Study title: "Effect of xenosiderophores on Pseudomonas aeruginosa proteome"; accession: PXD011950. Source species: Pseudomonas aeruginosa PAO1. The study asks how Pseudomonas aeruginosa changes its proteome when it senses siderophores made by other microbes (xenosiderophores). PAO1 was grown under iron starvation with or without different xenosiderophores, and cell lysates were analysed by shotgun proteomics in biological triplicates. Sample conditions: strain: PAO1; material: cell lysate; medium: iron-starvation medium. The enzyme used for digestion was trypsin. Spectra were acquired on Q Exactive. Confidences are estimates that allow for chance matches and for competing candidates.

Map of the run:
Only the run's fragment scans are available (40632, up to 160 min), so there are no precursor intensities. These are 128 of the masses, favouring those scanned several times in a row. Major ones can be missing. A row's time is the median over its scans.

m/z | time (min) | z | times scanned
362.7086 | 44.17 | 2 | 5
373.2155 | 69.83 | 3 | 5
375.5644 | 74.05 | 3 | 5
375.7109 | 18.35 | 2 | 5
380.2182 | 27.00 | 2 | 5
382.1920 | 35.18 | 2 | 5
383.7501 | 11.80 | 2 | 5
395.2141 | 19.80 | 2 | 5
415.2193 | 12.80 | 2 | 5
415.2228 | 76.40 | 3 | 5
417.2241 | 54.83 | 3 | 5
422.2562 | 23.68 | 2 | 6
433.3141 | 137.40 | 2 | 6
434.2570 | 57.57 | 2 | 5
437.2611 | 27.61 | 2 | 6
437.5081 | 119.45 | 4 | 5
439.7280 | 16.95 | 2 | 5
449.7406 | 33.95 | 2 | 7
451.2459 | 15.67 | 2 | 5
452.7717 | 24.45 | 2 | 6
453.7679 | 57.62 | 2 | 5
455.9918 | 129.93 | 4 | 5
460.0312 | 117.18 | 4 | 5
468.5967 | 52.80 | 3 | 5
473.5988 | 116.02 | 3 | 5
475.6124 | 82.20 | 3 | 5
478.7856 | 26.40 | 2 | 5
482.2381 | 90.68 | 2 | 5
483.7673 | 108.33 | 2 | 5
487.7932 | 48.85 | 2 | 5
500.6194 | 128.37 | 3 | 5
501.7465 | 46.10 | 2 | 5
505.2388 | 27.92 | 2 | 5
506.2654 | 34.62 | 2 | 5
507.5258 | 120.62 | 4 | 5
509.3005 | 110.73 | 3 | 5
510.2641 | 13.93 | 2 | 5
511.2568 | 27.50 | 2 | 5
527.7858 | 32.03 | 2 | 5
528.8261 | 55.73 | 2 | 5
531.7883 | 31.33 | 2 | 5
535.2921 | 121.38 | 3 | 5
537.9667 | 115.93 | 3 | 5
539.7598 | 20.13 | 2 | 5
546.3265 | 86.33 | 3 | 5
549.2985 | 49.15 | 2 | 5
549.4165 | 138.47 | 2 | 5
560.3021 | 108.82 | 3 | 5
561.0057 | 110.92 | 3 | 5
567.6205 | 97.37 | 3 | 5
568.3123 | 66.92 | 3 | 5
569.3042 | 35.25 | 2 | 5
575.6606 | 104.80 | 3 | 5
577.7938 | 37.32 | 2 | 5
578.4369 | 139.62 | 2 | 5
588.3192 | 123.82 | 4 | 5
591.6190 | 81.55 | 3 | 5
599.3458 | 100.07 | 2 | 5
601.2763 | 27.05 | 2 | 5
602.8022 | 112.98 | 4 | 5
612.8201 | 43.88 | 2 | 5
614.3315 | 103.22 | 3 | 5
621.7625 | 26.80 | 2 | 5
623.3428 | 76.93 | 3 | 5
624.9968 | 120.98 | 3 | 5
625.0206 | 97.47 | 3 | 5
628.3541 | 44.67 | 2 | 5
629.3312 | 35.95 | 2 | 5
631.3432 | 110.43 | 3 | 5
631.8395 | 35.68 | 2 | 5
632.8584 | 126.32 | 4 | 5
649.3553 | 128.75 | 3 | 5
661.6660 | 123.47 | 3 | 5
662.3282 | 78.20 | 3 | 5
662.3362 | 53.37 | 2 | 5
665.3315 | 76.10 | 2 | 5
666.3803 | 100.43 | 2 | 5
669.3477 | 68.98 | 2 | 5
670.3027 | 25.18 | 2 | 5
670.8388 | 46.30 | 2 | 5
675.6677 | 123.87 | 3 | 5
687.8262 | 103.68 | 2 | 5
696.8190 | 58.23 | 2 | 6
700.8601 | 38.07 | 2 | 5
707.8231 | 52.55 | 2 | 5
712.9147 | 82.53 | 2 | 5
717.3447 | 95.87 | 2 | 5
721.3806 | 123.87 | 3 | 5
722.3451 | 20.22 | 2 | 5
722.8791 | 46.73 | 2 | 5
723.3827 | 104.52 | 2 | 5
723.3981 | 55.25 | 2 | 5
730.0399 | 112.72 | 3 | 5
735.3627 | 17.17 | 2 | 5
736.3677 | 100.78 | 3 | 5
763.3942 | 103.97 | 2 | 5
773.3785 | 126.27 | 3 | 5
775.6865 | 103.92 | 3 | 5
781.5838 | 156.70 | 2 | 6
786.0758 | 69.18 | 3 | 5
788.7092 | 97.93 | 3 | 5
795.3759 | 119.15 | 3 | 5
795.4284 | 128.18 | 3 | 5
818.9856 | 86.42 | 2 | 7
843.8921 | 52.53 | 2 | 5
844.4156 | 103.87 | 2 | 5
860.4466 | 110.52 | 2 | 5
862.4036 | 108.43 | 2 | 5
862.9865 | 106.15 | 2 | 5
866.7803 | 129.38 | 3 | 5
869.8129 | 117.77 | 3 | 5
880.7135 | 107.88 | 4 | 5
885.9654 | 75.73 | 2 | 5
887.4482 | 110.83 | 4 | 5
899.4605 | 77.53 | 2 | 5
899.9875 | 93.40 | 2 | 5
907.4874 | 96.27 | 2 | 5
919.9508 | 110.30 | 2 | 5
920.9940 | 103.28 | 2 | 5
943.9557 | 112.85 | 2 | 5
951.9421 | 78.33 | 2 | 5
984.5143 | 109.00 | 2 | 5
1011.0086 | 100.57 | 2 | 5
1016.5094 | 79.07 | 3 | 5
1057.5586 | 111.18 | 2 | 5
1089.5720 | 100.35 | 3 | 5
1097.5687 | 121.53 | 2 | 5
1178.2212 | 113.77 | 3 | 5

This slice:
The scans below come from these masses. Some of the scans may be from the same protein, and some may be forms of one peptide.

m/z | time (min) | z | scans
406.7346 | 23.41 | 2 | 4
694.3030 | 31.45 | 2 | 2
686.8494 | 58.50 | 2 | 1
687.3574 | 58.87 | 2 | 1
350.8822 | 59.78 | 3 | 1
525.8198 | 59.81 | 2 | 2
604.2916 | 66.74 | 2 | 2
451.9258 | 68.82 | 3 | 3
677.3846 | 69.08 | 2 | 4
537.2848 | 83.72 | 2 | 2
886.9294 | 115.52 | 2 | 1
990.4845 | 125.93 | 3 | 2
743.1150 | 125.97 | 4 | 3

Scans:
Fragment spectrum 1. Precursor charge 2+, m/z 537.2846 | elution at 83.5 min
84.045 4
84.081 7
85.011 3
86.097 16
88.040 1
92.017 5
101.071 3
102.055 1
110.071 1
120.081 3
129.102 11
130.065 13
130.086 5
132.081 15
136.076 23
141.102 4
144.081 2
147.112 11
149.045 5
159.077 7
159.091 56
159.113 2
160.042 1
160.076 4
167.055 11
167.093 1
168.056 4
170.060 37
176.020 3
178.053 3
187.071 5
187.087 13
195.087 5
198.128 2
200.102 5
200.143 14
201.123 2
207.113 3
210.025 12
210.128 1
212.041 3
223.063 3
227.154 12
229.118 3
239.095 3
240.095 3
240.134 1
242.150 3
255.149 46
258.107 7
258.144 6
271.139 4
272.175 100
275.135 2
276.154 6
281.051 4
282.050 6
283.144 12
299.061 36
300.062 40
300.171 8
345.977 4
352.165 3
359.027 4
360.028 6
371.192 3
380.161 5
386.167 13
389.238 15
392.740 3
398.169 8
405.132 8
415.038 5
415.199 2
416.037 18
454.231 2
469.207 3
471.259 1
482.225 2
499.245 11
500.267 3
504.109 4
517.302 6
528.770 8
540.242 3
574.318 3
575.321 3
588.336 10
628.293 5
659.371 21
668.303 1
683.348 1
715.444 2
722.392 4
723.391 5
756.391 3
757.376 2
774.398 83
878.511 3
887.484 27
Marked peaks:
147.112,y1
276.154,y2
389.238,y3
517.302,y4
588.336,y5
659.371,y6
774.398,y7
887.484,y8
300.171,b2
415.199,b3
129.102,y1-H2O
130.086,y1-NH3
258.144,y2-H2O
500.267,y4-NH3
756.391,y7-H2O
757.376,y7-NH3
668.303,b6-NH3
272.175,a2
528.770,parent-NH3++
159.077,internal DA-CO
187.071,internal DA
200.102,internal AQ
201.123,internal ID-CO
229.118,internal ID
242.150,internal QL
258.107,internal DAA
271.139,internal AAQ
371.192,internal QLE
386.167,internal DAAQ
84.045,immonium E-H2O
84.081,immonium K-NH3
86.097,immonium L/I
88.040,immonium D
101.071,immonium Q
102.055,immonium E
159.091,immonium W
Peptide: WIDAAQLEK
Certainty: 99%

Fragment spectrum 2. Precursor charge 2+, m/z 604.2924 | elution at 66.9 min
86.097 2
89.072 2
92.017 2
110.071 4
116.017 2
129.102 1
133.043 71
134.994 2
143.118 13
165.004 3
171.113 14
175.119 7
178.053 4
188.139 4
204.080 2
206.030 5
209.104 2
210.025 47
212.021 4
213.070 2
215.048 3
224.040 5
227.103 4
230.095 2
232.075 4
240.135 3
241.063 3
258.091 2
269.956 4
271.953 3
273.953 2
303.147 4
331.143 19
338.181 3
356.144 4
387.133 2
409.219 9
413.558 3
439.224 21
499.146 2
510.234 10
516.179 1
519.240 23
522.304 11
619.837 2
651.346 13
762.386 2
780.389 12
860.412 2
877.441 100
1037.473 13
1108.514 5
Marked peaks:
175.119,y1
338.181,y2
409.219,y3
522.304,y4
651.346,y5
780.389,y6
877.441,y7
439.224,y7++
1037.473,y8
519.240,y8++
1108.514,y9
171.113,b2
331.143,b3
860.412,y7-NH3
510.234,y8-H2O++
143.118,a2
303.147,a3
204.080,internal AC(cam)-CO
227.103,internal PE
230.095,internal C(cam)P-CO
232.075,internal AC(cam)
258.091,internal C(cam)P
356.144,internal PEE
387.133,internal C(cam)PE
516.179,internal C(cam)PEE
86.097,immonium L/I
133.043,immonium C(cam)
Peptide: VAC(cam)PEEIAYR
Certainty: 99%

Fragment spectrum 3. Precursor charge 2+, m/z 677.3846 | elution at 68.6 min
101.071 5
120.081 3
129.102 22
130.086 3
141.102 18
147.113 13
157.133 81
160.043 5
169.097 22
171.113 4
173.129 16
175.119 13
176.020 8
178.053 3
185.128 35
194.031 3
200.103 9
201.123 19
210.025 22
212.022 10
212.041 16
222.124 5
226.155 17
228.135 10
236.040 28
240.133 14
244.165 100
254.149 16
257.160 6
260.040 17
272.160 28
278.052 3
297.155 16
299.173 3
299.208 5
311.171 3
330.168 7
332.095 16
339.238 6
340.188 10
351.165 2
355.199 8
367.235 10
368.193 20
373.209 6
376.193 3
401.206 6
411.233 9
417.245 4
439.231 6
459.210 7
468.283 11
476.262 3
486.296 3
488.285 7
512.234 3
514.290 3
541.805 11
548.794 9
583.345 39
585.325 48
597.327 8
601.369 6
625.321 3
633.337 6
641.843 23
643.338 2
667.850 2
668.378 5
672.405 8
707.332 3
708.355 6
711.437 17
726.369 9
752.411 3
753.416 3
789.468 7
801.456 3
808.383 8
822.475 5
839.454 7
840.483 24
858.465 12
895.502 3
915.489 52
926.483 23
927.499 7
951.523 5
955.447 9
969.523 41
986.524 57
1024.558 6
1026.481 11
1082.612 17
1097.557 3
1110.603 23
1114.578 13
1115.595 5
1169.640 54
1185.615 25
Marked peaks:
147.113,y1
244.165,y2
373.209,y3
486.296,y4
583.345,y5
711.437,y6
840.483,y7
969.523,y8
1082.612,y9
541.805,y9++
1169.640,y10
585.325,y10++
185.128,b2
272.160,b3
514.290,b5
1110.603,b10
129.102,y1-H2O
130.086,y1-NH3
226.155,y2-H2O
355.199,y3-H2O
468.283,y4-H2O
822.475,y7-H2O
951.523,y8-H2O
476.262,y8-H2O++
254.149,b3-H2O
367.235,b4-H2O
625.321,b6-H2O
753.416,b7-H2O
157.133,a2
668.378,parent-H2O++
173.129,internal IS-CO
201.123,internal IS
330.168,internal SLE
339.238,internal KPL
340.188,internal PLE
459.210,internal SLEE
Peptide: AISLEEKPLEPK
Certainty: 99%

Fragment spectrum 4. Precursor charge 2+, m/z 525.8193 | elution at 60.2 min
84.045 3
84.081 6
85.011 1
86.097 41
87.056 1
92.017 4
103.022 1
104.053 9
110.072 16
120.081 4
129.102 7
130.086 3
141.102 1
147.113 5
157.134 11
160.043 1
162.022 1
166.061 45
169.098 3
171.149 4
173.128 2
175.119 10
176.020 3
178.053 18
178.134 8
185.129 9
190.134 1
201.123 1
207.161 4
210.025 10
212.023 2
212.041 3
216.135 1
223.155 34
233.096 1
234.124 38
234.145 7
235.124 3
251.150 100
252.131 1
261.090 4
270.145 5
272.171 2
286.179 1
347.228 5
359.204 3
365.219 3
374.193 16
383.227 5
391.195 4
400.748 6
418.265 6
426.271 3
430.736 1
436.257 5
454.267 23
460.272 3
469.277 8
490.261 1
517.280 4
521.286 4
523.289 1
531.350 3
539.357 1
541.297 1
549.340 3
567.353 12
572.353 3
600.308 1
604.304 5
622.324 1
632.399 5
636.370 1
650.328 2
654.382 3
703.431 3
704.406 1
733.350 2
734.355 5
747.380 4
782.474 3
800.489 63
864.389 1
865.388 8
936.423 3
Marked peaks:
147.113,y1
234.145,y2
347.228,y3
418.265,y4
531.350,y5
632.399,y6
703.431,y7
800.489,y8
400.748,y8++
469.277,y9++
251.150,b2
704.406,b7
129.102,y1-H2O
130.086,y1-NH3
216.135,y2-H2O
782.474,y8-H2O
460.272,y9-H2O++
223.155,a2
141.102,internal PA-CO
157.134,internal LA-CO
169.098,internal PA
173.128,internal IS-CO
185.129,internal LA
201.123,internal IS
270.145,internal PAT
383.227,internal PATL
454.267,internal PATLA
567.353,internal PATLAI
84.081,immonium K-NH3
86.097,immonium L/I
110.072,immonium H
Peptide: LHPATLAISK
Certainty: 99%

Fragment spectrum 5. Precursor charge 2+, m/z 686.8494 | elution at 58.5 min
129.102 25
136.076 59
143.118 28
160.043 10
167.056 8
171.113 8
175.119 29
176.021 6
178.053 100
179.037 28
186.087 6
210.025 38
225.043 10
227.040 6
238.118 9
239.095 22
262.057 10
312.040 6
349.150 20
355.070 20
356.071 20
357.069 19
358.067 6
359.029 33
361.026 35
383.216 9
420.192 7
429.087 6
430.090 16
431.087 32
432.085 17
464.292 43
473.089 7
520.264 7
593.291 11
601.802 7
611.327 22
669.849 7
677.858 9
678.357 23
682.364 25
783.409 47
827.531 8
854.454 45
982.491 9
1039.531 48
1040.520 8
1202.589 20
Marked peaks:
175.119,y1
383.216,y3
611.327,y5
682.364,y6
783.409,y7
854.454,y8
1039.531,y10
520.264,y10++
1202.589,y11
601.802,y11++
171.113,b2
593.291,y11-NH3++
143.118,a2
349.150,internal YGQ
136.076,immonium Y
Peptide: AVYGQATALDAHR
Certainty: 99%

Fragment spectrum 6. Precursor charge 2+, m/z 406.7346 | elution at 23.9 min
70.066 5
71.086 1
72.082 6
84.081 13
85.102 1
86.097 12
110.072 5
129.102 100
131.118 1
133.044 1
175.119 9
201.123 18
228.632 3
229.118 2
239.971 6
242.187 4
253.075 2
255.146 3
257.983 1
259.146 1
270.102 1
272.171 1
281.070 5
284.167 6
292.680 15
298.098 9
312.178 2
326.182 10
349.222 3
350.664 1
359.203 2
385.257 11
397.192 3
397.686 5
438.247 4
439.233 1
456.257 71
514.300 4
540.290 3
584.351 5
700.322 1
Marked peaks:
175.119,y1
272.171,y2
359.203,y3
456.257,y4
228.632,y4++
584.351,y5
292.680,y5++
349.222,y6++
229.118,b2
255.146,y2-NH3
438.247,y4-H2O
439.233,y4-NH3
284.167,y5-NH3++
201.123,a2
242.187,internal LK
70.066,immonium P
84.081,immonium K-NH3
86.097,immonium L/I
Peptide: DLKPSPR
Certainty: 99%

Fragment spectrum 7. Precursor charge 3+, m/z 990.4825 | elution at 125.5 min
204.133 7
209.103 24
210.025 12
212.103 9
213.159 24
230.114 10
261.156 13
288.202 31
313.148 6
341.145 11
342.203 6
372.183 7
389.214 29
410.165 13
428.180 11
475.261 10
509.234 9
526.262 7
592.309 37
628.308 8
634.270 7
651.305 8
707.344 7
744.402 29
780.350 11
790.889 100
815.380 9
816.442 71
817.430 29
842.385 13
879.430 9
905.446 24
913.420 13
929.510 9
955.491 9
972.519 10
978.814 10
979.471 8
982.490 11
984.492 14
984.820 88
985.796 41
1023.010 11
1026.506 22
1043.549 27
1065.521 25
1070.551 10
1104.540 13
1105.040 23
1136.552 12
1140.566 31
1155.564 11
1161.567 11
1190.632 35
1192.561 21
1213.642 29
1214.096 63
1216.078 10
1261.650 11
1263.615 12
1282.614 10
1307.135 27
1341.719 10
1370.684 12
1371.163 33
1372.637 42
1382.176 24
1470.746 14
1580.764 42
Marked peaks:
204.133,y2
261.156,y3
389.214,y4
651.305,y6
780.350,y7
879.430,y8
1580.764,y14
790.889,y14++
1023.010,y18++
1104.540,y19++
1370.684,y25++
230.114,b2
1161.567,b11
372.183,y4-NH3
212.103,b2-H2O
341.145,b4-NH3
428.180,b5-NH3
526.262,b6-H2O
1372.637,b13-NH3
1282.614,b23-NH3++
984.492,parent-H2O+++
984.820,parent-NH3+++
1105.040,y19++ M+1
Peptide: QTGASVFAYHVLDPERYGVVEFDQGGK
Certainty: 90%

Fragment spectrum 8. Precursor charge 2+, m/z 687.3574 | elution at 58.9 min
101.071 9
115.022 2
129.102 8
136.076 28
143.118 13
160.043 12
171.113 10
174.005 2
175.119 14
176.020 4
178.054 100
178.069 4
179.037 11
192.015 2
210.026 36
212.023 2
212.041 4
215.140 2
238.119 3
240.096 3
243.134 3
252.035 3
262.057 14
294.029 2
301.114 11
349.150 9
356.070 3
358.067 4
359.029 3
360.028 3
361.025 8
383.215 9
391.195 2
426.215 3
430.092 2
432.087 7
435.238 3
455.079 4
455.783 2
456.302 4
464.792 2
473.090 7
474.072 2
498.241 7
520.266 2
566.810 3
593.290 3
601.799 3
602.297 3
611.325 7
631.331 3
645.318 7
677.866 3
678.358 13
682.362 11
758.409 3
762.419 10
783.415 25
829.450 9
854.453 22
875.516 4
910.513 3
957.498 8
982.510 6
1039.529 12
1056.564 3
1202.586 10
Marked peaks:
175.119,y1
383.215,y3
498.241,y4
611.325,y5
682.362,y6
783.415,y7
854.453,y8
982.510,y9
1039.529,y10
520.266,y10++
1202.586,y11
601.799,y11++
171.113,b2
391.195,b4
593.290,y11-NH3++
143.118,a2
349.150,internal YGQ
101.071,immonium Q
136.076,immonium Y
602.297,y11++ M+1
Peptide: AVYGQATALDAHR at M+1
Certainty: 99%

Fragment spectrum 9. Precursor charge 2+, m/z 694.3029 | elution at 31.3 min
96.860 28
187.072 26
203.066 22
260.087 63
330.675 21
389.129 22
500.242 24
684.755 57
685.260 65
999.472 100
Marked peaks:
999.472,y10
500.242,y10++
203.066,b2
260.087,b3
389.129,b4
187.072,internal GE
Peptide: SDGEPDAGEKPAQS
Certainty: 60%
Other contenders: anything else, 40%

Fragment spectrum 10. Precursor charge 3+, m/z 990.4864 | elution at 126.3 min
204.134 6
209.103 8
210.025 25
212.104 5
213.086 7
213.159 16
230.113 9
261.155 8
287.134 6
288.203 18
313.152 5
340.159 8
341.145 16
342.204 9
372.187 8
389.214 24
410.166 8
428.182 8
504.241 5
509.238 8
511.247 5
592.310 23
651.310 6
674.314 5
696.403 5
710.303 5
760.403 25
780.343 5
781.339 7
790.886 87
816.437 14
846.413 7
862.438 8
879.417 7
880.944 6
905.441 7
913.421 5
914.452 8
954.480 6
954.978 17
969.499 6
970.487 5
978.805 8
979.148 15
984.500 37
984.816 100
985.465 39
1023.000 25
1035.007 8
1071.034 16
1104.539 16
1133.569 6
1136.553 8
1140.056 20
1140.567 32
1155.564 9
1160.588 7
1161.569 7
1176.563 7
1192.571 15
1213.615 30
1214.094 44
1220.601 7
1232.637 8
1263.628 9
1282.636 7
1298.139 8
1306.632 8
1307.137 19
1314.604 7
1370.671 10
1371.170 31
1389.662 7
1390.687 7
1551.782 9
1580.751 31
The same precursor as scan 7. Recurring here: that scan's y6, y7, y8, y14, y14++, y18++, y19++ and y25++.
Marked peaks:
204.134,y2
261.155,y3
389.214,y4
504.241,y5
651.310,y6
780.343,y7
879.417,y8
1580.751,y14
790.886,y14++
954.480,y17++
1023.000,y18++
1104.539,y19++
1140.056,y20++
1306.632,y23++
1370.671,y25++
230.113,b2
287.134,b3
1161.569,b11
1389.662,b13
372.187,y4-NH3
1298.139,y23-NH3++
212.104,b2-H2O
213.086,b2-NH3
340.159,b4-H2O
341.145,b4-NH3
428.182,b5-NH3
674.314,b7-NH3
1133.569,a11
984.816,parent-NH3+++
213.159,internal VL
1140.567,y20++ M+1
1307.137,y23++ M+1
Peptide: QTGASVFAYHVLDPERYGVVEFDQGGK
Certainty: 99%

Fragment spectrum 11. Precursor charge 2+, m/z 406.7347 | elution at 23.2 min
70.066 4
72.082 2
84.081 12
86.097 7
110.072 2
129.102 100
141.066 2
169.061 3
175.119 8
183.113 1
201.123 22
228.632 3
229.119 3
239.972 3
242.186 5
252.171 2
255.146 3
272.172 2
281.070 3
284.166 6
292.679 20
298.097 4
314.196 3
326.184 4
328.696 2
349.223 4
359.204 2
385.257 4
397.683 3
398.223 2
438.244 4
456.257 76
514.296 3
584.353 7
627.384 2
Same precursor as scan 6. The peaks in common include scan 6's y1, y2, y3, y4, y4++, y5, y5++ and y6++.
Marked peaks:
175.119,y1
272.172,y2
359.204,y3
456.257,y4
228.632,y4++
584.353,y5
292.679,y5++
349.223,y6++
229.119,b2
255.146,y2-NH3
438.244,y4-H2O
284.166,y5-NH3++
201.123,a2
398.223,parent-NH3++
242.186,internal LK
70.066,immonium P
84.081,immonium K-NH3
86.097,immonium L/I
Peptide: DLKPSPR
Certainty: 99%

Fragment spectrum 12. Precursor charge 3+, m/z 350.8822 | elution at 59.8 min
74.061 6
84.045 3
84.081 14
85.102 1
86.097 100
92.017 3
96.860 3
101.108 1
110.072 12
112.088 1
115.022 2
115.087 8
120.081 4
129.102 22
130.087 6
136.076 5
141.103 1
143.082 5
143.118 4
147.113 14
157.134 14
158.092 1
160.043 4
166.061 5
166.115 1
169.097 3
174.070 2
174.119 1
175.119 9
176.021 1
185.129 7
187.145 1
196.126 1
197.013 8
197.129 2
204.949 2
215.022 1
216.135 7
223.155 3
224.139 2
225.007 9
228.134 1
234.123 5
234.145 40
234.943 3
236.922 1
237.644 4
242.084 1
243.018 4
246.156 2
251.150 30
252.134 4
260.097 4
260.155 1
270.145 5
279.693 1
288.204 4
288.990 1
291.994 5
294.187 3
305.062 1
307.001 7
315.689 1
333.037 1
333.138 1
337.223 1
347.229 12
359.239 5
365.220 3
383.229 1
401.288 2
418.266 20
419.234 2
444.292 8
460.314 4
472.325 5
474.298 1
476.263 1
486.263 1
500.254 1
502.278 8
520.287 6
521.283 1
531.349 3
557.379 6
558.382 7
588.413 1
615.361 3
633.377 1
The same neutral mass as scan 4, in a different charge state and at about the same time. The peaks in common include that scan's b2, y1, y2, y3, y4 and y5.
Marked peaks:
147.113,y1
74.061,y1++
234.145,y2
347.229,y3
174.119,y3++
418.266,y4
531.349,y5
251.150,b2
520.287,b5
633.377,b6
129.102,y1-H2O
130.087,y1-NH3
216.135,y2-H2O
502.278,b5-H2O
615.361,b6-H2O
223.155,a2
141.103,internal PA-CO
157.134,internal LA-CO
169.097,internal PA
185.129,internal LA
252.134,internal PAT-H2O
270.145,internal PAT
383.229,internal PATL
84.081,immonium K-NH3
86.097,immonium L/I
101.108,immonium K
110.072,immonium H
Peptide: LHPATLAISK
Certainty: 99%

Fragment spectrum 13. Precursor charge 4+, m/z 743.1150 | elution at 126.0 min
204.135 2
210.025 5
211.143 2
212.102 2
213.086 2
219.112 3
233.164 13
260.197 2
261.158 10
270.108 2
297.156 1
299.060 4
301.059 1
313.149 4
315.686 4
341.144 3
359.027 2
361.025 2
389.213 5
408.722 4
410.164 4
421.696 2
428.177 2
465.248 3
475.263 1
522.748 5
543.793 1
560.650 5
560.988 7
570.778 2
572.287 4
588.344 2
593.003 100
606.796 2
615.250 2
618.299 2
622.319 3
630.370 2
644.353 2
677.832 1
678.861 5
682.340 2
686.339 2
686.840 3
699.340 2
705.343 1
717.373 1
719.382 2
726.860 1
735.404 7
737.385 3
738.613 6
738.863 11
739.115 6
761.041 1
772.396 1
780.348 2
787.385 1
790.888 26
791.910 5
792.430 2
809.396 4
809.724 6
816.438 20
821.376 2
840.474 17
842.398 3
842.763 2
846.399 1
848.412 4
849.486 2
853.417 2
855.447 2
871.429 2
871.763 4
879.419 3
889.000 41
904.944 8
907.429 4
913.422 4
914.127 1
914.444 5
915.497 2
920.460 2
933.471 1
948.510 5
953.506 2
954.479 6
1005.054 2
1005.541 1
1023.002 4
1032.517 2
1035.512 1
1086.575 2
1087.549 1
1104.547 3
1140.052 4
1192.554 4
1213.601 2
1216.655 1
Same neutral mass as scan 7, in a different charge state and at about the same time. Shared peaks include scan 7's y2, y3, y4, y7, y8, y14++, y18++ and y19++.
Marked peaks:
204.135,y2
261.158,y3
389.213,y4
780.348,y7
879.419,y8
1035.512,y10
677.832,y12++
790.888,y14++
848.412,y15++
904.944,y16++
954.479,y17++
1023.002,y18++
682.340,y18+++
1104.547,y19++
1140.052,y20++
1213.601,y21++
809.396,y21+++
871.429,y23+++
914.127,y25+++
212.102,b2-H2O
213.086,b2-NH3
270.108,b3-NH3
341.144,b4-NH3
428.177,b5-NH3
907.429,b9-H2O
522.748,b10-H2O++
572.287,b11-H2O++
686.339,b13-H2O++
686.840,b13-NH3++
738.613,parent-H2O++++
738.863,parent-NH3++++
465.248,internal HVLD
739.115,parent-NH3++++ M+1
809.724,y21+++ M+1
871.763,y23+++ M+1
Peptide: QTGASVFAYHVLDPERYGVVEFDQGGK
Certainty: 99%

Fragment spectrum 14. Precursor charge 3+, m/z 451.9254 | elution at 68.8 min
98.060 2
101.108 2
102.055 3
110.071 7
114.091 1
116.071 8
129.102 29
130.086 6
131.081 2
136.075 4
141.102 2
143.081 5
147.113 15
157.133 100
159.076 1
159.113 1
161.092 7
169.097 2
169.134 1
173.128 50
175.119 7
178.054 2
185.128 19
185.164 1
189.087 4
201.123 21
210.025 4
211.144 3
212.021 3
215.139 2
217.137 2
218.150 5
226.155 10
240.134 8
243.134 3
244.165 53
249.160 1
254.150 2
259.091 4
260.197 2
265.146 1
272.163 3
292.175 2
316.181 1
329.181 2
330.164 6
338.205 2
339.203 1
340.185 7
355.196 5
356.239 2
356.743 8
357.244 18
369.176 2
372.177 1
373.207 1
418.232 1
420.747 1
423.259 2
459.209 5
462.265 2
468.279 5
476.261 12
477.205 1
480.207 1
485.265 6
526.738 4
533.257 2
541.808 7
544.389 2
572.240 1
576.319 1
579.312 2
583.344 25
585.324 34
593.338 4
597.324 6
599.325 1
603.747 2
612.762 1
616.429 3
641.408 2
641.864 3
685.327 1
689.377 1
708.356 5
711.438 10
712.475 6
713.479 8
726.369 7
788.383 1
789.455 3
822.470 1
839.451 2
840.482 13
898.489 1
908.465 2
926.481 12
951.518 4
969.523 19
The same neutral mass as scan 3, at another charge and at about the same time. Recurring here: scan 3's y2, y3, y5, y6, y7, y8, y9++ and y10++.
Marked peaks:
147.113,y1
244.165,y2
373.207,y3
583.344,y5
292.175,y5++
711.438,y6
840.482,y7
420.747,y7++
969.523,y8
485.265,y8++
541.808,y9++
585.324,y10++
641.864,y11++
185.128,b2
272.163,b3
129.102,y1-H2O
130.086,y1-NH3
226.155,y2-H2O
355.196,y3-H2O
468.279,y4-H2O
822.470,y7-H2O
951.518,y8-H2O
476.261,y8-H2O++
576.319,y10-H2O++
254.150,b3-H2O
157.133,a2
173.128,internal IS-CO
201.123,internal IS
211.144,internal PL
215.139,internal LE-CO
243.134,internal LE
259.091,internal EE
330.164,internal SLE
340.185,internal PLE
372.177,internal LEE
459.209,internal SLEE
101.108,immonium K
102.055,immonium E
Peptide: AISLEEKPLEPK
Certainty: 99%

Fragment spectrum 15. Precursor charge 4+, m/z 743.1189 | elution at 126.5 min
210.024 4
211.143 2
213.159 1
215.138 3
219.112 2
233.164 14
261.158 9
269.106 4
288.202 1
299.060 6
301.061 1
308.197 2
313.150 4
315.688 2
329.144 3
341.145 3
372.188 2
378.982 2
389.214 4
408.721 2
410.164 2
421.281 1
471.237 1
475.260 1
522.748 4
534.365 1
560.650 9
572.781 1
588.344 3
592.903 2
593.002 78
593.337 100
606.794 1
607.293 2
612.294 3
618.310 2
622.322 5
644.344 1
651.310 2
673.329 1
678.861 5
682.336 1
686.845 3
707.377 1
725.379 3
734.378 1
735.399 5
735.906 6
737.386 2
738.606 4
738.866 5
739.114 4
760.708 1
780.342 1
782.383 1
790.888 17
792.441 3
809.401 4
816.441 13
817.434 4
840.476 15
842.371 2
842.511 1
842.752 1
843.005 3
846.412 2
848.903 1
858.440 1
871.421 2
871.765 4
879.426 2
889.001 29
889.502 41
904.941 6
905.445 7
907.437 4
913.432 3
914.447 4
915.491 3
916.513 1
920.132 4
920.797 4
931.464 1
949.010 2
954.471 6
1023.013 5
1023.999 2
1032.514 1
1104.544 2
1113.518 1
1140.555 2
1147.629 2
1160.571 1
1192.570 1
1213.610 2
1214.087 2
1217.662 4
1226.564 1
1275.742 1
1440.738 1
The same neutral mass as scan 10, at another charge and at about the same time. The peaks in common include that scan's y4, y6, y7, y8, y14++, y17++, y18++ and y19++.
Marked peaks:
261.158,y3
389.214,y4
651.310,y6
780.342,y7
879.426,y8
790.888,y14++
904.941,y16++
954.471,y17++
1023.013,y18++
682.336,y18+++
1104.544,y19++
1213.610,y21++
809.401,y21+++
871.421,y23+++
372.188,y4-NH3
782.383,y14-NH3++
341.145,b4-NH3
673.329,b7-H2O
907.437,b9-H2O
522.748,b10-H2O++
572.781,b11-NH3++
738.606,parent-H2O++++
738.866,parent-NH3++++
739.114,parent-NH3++++ M+1
905.445,y16++ M+1
Peptide: QTGASVFAYHVLDPERYGVVEFDQGGK
Certainty: 90%

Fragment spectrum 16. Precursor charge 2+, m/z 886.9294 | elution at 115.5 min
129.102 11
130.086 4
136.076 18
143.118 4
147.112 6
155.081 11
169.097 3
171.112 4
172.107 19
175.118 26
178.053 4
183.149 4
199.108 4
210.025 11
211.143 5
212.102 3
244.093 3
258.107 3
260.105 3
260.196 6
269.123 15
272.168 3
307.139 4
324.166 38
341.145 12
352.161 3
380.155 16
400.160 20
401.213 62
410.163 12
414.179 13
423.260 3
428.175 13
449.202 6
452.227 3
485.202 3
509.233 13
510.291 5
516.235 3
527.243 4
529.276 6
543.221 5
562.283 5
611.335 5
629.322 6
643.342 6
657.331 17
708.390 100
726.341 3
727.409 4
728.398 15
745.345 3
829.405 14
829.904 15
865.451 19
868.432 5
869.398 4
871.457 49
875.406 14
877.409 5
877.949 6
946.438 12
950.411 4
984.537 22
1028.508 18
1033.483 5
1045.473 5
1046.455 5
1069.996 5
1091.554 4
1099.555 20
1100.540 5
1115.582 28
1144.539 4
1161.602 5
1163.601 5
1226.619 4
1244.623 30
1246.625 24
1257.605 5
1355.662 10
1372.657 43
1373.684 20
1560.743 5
Marked peaks:
175.118,y1
401.213,y3
516.235,y4
629.322,y5
728.398,y6
865.451,y7
1028.508,y8
1099.555,y9
1246.625,y10
341.145,b4
428.175,b5
527.243,b6
745.345,b8
1045.473,b10
1144.539,b11
1257.605,b12
1372.657,b13
410.163,b5-H2O
509.233,b6-H2O
726.341,b14-H2O++
136.076,immonium Y
Peptide: (pyro)-QTGASVFAYHVLDPER
Certainty: 90%
Probably co-isolated: GGPGMQEMLYPTSYLK, 2+, precursor 886.42. Ions: y1 147.112, b3 212.102, y2 260.196, b4 269.123, y3 423.260, y4 510.291, y5 611.335, y6 708.390, y7 871.457, y8 984.537, y9 1115.582, y10 1244.623, y13 1560.743

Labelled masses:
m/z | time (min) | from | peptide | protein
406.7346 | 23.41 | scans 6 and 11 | DLKPSPR | rmlA
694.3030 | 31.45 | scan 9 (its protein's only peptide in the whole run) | SDGEPDAGEKPAQS (uncertain) | Probable major facilitator superfamily (MFS) transporter (Q9HUS6), if the peptide is right (rests on one peptide)
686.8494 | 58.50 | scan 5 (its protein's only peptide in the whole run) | AVYGQATALDAHR | Amidohydrolase-related domain-containing protein (Q9HZ64) (rests on one peptide)
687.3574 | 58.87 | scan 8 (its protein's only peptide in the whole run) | AVYGQATALDAHR at M+1 | Amidohydrolase-related domain-containing protein (Q9HZ64) (rests on one peptide)
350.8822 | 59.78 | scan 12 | LHPATLAISK | rmlA
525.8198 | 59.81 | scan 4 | LHPATLAISK | rmlA
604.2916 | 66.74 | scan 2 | VAC(cam)PEEIAYR | rmlA
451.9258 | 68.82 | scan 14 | AISLEEKPLEPK | rmlA
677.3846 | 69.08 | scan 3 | AISLEEKPLEPK | rmlA
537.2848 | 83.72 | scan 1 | WIDAAQLEK | rmlA
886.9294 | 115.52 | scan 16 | (pyro)-QTGASVFAYHVLDPER | rmlA
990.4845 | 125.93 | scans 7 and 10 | QTGASVFAYHVLDPERYGVVEFDQGGK | rmlA
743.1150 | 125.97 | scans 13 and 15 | QTGASVFAYHVLDPERYGVVEFDQGGK | rmlA

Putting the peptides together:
- Scans 1, 2, 3, 4, 6, 7, 10, 11, 12, 13, 14, 15 and 16: 7 peptides of Glucose-1-phosphate thymidylyltransferase (rmlA, Q9HU22). These scans cover residues 16-25, 129-167, 188-194, 250-259 and 262-270 of its 293 residues.